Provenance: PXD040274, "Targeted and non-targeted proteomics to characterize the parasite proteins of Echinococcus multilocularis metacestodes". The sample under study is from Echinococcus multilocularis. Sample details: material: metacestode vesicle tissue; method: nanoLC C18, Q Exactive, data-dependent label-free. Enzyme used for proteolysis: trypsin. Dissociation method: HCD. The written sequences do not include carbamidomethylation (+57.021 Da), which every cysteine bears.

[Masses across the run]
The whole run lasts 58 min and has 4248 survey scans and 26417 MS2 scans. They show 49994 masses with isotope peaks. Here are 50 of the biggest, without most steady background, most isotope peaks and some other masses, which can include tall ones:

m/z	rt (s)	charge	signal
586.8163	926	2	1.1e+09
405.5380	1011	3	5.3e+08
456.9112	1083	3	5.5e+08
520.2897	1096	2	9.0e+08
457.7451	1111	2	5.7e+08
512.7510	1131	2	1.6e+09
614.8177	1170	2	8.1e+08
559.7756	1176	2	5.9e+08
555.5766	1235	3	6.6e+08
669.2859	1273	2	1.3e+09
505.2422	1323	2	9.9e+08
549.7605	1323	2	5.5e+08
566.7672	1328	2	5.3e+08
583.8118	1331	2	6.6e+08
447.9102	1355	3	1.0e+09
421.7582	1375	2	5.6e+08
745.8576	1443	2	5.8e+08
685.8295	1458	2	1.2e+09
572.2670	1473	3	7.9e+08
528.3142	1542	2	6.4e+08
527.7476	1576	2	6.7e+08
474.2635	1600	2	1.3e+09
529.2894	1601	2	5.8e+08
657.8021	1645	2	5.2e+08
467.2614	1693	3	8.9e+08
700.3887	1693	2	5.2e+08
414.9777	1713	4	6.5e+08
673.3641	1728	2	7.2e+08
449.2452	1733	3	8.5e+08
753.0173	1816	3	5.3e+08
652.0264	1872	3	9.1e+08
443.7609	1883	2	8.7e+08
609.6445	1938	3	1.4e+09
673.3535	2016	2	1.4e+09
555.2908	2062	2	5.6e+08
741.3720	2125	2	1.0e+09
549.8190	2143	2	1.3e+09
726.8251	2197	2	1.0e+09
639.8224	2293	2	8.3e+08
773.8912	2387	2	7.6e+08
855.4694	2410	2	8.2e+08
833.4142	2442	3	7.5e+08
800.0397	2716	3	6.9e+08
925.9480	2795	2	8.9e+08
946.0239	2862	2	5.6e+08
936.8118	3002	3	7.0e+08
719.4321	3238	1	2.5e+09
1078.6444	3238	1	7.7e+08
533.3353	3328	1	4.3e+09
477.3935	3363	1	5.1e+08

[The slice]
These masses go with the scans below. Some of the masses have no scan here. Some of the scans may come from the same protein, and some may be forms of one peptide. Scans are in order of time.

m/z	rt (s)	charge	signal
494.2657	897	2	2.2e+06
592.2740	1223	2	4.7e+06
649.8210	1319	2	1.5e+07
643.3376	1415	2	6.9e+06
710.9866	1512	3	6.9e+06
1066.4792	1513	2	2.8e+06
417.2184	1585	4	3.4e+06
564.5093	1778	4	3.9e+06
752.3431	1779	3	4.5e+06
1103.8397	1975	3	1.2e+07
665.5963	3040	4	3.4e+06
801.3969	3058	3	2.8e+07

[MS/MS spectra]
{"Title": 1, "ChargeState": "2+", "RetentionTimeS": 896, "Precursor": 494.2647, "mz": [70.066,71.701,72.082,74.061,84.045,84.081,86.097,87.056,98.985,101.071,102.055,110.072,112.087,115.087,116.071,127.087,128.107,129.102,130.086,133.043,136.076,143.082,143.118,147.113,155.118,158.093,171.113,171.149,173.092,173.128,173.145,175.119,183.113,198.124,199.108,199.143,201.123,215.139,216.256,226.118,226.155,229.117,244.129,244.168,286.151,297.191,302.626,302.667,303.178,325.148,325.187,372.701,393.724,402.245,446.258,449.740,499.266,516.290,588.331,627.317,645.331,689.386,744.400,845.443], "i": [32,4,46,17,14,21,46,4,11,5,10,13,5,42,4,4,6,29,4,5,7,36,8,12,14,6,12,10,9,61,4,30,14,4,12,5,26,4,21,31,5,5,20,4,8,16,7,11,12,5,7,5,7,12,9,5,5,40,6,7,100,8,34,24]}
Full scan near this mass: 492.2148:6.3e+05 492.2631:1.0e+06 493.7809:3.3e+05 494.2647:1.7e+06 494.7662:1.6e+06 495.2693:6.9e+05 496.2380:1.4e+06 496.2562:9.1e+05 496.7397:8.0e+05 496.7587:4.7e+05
Likeliest peptide: AATVENVQR
Posterior probability: 99%
Identified fragments:
* 175.119 = y1
* 303.178 = y2
* 402.245 = y3
* 516.290 = y4
* 645.331 = y5
* 744.400 = y6
* 372.701 = y6 2+
* 845.443 = y7
* 143.082 = b2
* 244.129 = b3
* 158.093 = y1-NH3
* 286.151 = y2-NH3
* 499.266 = y4-NH3
* 627.317 = y5-H2O
* 449.740 = y8-H2O 2+
* 226.118 = b3-H2O
* 325.187 = b4-H2O
* 115.087 = a2
* 173.092 = internal AT
* 173.128 = internal TV-CO
* 183.113 = internal TV-H2O
* 201.123 = internal TV
* 229.117 = internal VE
* 72.082 = immonium V
* 74.061 = immonium T
* 84.045 = immonium E-H2O
* 87.056 = immonium N
* 101.071 = immonium Q
* 102.055 = immonium E
* 112.087 = immonium R-NH3

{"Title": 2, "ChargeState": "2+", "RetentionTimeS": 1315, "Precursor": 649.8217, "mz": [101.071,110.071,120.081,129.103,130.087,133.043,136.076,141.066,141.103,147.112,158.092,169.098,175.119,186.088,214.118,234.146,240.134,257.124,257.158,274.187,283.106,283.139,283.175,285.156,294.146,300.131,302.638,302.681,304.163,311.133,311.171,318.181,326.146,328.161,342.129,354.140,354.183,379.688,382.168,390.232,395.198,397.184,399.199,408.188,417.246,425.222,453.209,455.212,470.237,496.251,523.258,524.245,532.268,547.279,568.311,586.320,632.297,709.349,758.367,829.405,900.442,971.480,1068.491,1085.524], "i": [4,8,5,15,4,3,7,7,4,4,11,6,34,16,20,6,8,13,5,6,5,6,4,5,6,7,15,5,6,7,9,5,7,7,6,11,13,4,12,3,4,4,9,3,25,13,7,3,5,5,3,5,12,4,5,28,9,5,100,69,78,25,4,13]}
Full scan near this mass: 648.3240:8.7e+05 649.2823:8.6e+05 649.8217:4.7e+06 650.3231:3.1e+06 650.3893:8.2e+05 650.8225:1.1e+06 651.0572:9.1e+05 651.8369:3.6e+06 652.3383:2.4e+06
Likeliest peptide: GGVNAAAPEDLER
Posterior probability: 99%
Identified fragments:
* 175.119 = y1
* 304.163 = y2
* 417.246 = y3
* 532.268 = y4
* 758.367 = y6
* 379.688 = y6 2+
* 829.405 = y7
* 900.442 = y8
* 971.480 = y9
* 1085.524 = y10
* 214.118 = b3
* 328.161 = b4
* 399.199 = b5
* 470.237 = b6
* 158.092 = y1-NH3
* 1068.491 = y10-NH3
* 311.133 = b4-NH3
* 382.168 = b5-NH3
* 453.209 = b6-NH3
* 523.258 = b7-H2O
* 524.245 = b7-NH3
* 141.103 = internal AP-CO
* 169.098 = internal AP
* 186.088 = internal NA
* 240.134 = internal AAP
* 257.124 = internal NAA
* 285.156 = internal VNA
* 311.171 = internal AAAP
* 342.129 = internal PED
* 455.212 = internal PEDL

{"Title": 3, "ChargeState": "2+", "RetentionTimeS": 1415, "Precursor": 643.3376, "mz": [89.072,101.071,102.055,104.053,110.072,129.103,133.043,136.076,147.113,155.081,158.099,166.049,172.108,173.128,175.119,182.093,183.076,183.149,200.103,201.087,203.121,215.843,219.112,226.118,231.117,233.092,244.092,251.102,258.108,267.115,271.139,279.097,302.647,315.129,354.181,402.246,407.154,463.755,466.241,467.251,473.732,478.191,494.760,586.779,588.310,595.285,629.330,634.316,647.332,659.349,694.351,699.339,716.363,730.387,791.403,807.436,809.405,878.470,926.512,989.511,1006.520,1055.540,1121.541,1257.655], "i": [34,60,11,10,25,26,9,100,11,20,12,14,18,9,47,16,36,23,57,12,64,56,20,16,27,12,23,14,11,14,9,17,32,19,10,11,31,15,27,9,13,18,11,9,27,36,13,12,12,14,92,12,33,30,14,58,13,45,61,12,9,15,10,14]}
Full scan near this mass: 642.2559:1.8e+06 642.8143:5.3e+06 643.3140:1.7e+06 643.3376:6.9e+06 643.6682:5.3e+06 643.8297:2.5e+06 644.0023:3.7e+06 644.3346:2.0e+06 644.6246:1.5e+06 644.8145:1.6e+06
Likeliest peptide: unknown

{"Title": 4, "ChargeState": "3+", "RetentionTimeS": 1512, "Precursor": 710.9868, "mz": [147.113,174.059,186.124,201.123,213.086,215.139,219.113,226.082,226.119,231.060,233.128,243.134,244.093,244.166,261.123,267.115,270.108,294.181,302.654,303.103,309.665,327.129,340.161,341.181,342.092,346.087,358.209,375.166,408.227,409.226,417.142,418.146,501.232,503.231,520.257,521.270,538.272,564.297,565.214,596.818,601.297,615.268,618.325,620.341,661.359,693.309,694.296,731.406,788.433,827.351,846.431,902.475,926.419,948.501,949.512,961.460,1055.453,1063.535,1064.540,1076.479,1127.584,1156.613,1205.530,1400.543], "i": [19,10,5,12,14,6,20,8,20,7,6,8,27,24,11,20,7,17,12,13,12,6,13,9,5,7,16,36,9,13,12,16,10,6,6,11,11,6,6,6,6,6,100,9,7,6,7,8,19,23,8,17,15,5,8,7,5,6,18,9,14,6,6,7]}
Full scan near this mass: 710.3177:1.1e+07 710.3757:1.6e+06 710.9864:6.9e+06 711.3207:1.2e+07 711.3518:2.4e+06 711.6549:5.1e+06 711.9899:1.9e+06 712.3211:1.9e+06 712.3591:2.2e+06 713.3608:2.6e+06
Likeliest peptide: GKDAEGGPDVEDDDIPYNPK
Posterior probability: 99%
Identified fragments:
* 147.113 = y1
* 244.166 = y2
* 358.209 = y3
* 521.270 = y4
* 618.325 = y5
* 309.665 = y5 2+
* 731.406 = y6
* 846.431 = y7
* 961.460 = y8
* 1076.479 = y9
* 1205.530 = y10
* 186.124 = b2
* 501.232 = b5
* 615.268 = b7
* 827.351 = b9
* 926.419 = b10
* 1055.453 = b11
* 1400.543 = b14
* 341.181 = y3-NH3
* 601.297 = y5-NH3
* 226.082 = internal EGG-H2O
* 244.093 = internal EGG
* 270.108 = internal GPD
* 327.129 = internal GGPD
* 346.087 = internal DDD
* 375.166 = internal PYN

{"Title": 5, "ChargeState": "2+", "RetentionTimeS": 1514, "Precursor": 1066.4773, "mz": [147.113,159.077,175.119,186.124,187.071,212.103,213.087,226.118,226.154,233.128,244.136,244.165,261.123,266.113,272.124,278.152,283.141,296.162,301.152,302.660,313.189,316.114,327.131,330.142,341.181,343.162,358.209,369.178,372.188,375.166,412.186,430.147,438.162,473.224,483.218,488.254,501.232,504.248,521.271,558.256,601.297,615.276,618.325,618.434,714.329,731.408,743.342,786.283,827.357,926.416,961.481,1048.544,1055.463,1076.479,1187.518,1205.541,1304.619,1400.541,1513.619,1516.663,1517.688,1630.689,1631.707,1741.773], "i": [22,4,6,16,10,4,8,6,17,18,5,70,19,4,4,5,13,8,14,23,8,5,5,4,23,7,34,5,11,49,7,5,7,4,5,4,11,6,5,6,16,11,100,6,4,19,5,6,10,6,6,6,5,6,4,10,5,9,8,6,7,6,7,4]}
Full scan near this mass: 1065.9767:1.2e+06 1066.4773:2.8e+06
Likeliest peptide: GKDAEGGPDVEDDDIPYNPK picked at isotope +1
Posterior probability: 99%
Identified fragments:
* 147.113 = y1
* 244.165 = y2
* 358.209 = y3
* 521.271 = y4
* 618.325 = y5
* 731.408 = y6
* 961.481 = y8
* 1076.479 = y9
* 1205.541 = y10
* 1304.619 = y11
* 1516.663 = y13
* 186.124 = b2
* 301.152 = b3
* 372.188 = b4
* 501.232 = b5
* 558.256 = b6
* 615.276 = b7
* 827.357 = b9
* 926.416 = b10
* 1055.463 = b11
* 1400.541 = b14
* 1513.619 = b15
* 226.154 = y2-H2O
* 341.181 = y3-NH3
* 504.248 = y4-NH3
* 601.297 = y5-NH3
* 1187.518 = y10-H2O
* 1741.773 = y16-H2O
* 283.141 = b3-H2O
* 483.218 = b5-H2O
* 159.077 = internal DA-CO
* 187.071 = internal DA
* 212.103 = internal NP
* 213.087 = internal PD
* 233.128 = internal PY-CO
* 261.123 = internal PY
* 316.114 = internal DAE
* 327.131 = internal GGPD
* 369.178 = internal GPDV
* 375.166 = internal PYN

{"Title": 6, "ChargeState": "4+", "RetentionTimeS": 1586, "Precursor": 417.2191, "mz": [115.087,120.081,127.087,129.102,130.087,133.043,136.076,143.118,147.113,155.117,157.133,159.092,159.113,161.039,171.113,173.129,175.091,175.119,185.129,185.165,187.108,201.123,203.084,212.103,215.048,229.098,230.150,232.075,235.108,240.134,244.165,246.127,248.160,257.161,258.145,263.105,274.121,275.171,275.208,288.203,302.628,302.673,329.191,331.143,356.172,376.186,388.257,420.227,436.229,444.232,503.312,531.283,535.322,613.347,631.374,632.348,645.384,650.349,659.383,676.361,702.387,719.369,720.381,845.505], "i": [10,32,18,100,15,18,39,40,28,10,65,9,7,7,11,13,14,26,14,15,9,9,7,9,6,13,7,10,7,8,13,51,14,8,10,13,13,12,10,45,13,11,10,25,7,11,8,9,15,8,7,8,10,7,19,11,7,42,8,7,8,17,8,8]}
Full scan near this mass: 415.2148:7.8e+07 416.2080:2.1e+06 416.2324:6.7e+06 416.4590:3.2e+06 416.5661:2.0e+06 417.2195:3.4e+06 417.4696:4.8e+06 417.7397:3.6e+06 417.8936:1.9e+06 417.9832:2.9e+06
Likeliest peptide: CLGIPNTAHFAHVTK
Posterior probability: 99%
Identified fragments:
* 147.113 = y1
* 248.160 = y2
* 702.387 = y6
* 420.227 = y7 2+
* 274.121 = b2
* 331.143 = b3
* 444.232 = b4
* 129.102 = y1-H2O
* 130.087 = y1-NH3
* 230.150 = y2-H2O
* 133.043 = a1
* 246.127 = a2
* 356.172 = internal AHF
* 120.081 = immonium F

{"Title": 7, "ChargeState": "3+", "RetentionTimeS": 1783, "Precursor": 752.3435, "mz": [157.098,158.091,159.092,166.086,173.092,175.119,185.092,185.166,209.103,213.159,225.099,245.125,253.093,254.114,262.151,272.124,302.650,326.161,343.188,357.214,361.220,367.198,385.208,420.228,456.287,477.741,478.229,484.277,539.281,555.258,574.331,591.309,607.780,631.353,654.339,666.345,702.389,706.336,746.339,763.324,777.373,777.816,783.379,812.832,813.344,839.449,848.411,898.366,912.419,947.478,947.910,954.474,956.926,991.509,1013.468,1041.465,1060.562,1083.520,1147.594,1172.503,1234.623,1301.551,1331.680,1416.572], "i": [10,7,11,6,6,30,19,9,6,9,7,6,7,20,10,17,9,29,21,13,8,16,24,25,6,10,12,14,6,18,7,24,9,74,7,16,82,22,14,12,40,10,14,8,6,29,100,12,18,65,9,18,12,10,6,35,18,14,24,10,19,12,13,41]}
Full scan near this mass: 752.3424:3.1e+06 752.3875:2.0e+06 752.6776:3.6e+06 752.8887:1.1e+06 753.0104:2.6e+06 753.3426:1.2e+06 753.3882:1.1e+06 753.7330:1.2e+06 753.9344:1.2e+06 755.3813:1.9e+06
Likeliest peptide: WRPDVEEEMEDHAGNVVSR
Posterior probability: 99%
Identified fragments:
* 175.119 = y1
* 262.151 = y2
* 361.220 = y3
* 574.331 = y5
* 631.353 = y6
* 702.389 = y7
* 839.449 = y8
* 420.228 = y8 2+
* 954.474 = y9
* 477.741 = y9 2+
* 1083.520 = y10
* 607.780 = y11 2+
* 956.926 = y17 2+
* 343.188 = b2
* 654.339 = b5
* 783.379 = b6
* 912.419 = b7
* 1041.465 = b8
* 1172.503 = b9
* 1301.551 = b10
* 1416.572 = b11
* 812.832 = b13 2+
* 898.366 = b15 2+
* 947.910 = b16 2+
* 158.091 = y1-NH3
* 245.125 = y2-NH3
* 326.161 = b2-NH3
* 1013.468 = a8
* 746.339 = precursor-H2O 3+
* 209.103 = internal HA
* 225.099 = internal DH-CO
* 253.093 = internal DH
* 159.092 = immonium W
Further peaks fit a co-eluting peptide: TAPSSLVAADLSSER [z=2] - b2 173.092, y4 478.229, y5 591.309, y6 706.336, y7 777.373, y8 848.411, y9 947.478, y10 1060.562, y11 1147.594, y12 1234.623, y13 1331.680

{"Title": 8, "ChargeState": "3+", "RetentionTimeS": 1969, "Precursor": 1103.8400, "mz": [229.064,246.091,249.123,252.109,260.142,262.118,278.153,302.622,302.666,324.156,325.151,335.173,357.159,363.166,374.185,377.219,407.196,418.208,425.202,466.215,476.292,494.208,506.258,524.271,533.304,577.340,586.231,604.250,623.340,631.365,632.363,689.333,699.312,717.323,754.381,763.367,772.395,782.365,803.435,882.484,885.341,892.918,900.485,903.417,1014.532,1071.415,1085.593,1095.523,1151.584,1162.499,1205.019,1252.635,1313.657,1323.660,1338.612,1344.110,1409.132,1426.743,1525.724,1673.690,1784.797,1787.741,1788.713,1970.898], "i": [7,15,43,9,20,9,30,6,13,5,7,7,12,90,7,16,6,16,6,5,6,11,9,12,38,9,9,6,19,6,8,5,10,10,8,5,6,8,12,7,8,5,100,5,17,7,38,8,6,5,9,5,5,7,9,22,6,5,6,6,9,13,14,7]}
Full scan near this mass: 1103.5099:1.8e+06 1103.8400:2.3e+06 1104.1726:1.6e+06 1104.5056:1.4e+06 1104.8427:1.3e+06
Likeliest peptide: no confident match

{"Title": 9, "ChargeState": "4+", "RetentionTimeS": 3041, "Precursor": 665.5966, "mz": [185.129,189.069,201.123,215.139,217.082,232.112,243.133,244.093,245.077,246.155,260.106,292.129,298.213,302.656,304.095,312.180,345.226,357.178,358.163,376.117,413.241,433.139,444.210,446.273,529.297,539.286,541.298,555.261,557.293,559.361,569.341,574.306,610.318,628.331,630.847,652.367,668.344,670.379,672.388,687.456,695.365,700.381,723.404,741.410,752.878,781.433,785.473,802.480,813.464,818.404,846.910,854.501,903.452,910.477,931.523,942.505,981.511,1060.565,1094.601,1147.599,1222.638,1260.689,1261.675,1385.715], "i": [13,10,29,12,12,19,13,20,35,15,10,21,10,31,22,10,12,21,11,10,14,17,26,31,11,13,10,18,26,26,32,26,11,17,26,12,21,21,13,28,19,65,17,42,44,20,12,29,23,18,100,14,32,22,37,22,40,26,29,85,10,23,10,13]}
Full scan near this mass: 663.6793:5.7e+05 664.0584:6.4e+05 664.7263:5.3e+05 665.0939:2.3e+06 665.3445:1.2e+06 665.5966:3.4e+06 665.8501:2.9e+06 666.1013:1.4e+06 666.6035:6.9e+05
Likeliest peptide: VREIAMLEACVYQLAEILNEHR picked at isotope +2
Posterior probability: 99%
Identified fragments:
* 312.180 = y2
* 555.261 = y4
* 668.344 = y5
* 781.433 = y6
* 910.477 = y7
* 981.511 = y8
* 1094.601 = y9
* 1222.638 = y10
* 1385.715 = y11
* 569.341 = b5
* 700.381 = b6
* 813.464 = b7
* 942.505 = b8
* 539.286 = y9-NH3 2+
* 672.388 = a6
* 785.473 = a7
* 357.178 = internal LNE
Further peaks fit a co-eluting peptide: SLQDIIAILGMDELSEEDKLTVAR [z=4] - b2 201.123, y2 246.155, y3 345.226, b4 444.210, y4 446.273, b5 557.293, b6 670.379, y6 687.456, b7 741.410, y7 802.480, b8 854.501, y8 931.523, y9 1060.565, y10 1147.599

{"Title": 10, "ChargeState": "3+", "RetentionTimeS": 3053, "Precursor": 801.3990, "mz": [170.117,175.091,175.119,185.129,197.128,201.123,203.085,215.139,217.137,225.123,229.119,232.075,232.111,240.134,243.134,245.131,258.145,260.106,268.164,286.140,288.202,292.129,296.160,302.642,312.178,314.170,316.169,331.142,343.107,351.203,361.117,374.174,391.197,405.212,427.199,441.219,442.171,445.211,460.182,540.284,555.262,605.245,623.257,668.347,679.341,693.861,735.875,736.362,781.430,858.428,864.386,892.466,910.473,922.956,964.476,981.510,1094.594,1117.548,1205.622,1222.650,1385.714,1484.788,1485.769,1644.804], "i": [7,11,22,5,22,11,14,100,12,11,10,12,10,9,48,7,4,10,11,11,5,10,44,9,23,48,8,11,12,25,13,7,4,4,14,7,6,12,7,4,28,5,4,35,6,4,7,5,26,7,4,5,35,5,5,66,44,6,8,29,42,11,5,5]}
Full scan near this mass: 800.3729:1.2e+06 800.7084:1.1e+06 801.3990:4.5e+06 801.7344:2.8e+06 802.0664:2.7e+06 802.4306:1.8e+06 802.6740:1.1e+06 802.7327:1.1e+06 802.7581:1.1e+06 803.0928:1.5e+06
Likeliest peptide: EIAMLEACVYQLAEILNEHR
Posterior probability: 99%
Identified fragments:
* 175.119 = y1
* 312.178 = y2
* 441.219 = y3
* 555.262 = y4
* 668.347 = y5
* 781.430 = y6
* 910.473 = y7
* 981.510 = y8
* 1094.594 = y9
* 1222.650 = y10
* 1385.714 = y11
* 1484.788 = y12
* 1644.804 = y13
* 858.428 = y14 2+
* 922.956 = y15 2+
* 243.134 = b2
* 314.170 = b3
* 445.211 = b4
* 892.466 = y7-H2O
* 964.476 = y8-NH3
* 1205.622 = y10-NH3
* 225.123 = b2-H2O
* 296.160 = b3-H2O
* 427.199 = b4-H2O
* 540.284 = b5-H2O
* 215.139 = a2
* 175.091 = internal AM-CO
* 185.129 = internal IA
* 203.085 = internal AM
* 217.137 = internal ML-CO
* 232.075 = internal AC
* 232.111 = internal CV-CO
* 245.131 = internal ML
* 260.106 = internal CV
* 292.129 = internal YQ
* 316.169 = internal IAM
* 331.142 = internal ACV
* 343.107 = internal EAC-H2O
* 361.117 = internal EAC
* 374.174 = internal MLE
* 391.197 = internal VYQ
* 405.212 = internal YQL
* 460.182 = internal EACV

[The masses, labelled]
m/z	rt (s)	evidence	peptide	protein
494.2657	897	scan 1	AATVENVQR	Splicing factor 3a subunit 3 (A0A068Y3D8)
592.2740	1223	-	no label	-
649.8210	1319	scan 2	GGVNAAAPEDLER	Splicing factor 3a subunit 3 (A0A068Y3D8)
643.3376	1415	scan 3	no label	-
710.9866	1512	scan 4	GKDAEGGPDVEDDDIPYNPK	Splicing factor 3a subunit 3 (A0A068Y3D8)
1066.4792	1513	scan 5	GKDAEGGPDVEDDDIPYNPK picked at isotope +1	Splicing factor 3a subunit 3 (A0A068Y3D8)
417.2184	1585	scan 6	CLGIPNTAHFAHVTK	Splicing factor 3a subunit 3 (A0A068Y3D8)
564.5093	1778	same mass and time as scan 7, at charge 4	WRPDVEEEMEDHAGNVVSR	Splicing factor 3a subunit 3 (A0A068Y3D8)
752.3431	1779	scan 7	WRPDVEEEMEDHAGNVVSR	Splicing factor 3a subunit 3 (A0A068Y3D8)
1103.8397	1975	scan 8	no label	-
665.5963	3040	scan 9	VREIAMLEACVYQLAEILNEHR picked at isotope +2	Splicing factor 3a subunit 3 (A0A068Y3D8)
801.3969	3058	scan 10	EIAMLEACVYQLAEILNEHR	Splicing factor 3a subunit 3 (A0A068Y3D8)

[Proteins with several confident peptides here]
- Scans 1, 2, 4, 5, 6, 7, 9 and 10: 7 peptides of Splicing factor 3a subunit 3 (EmuJ_000377800, A0A068Y3D8). These scans cover residues 324-367, 399-418, 474-488 and 508-526 of its 538 residues.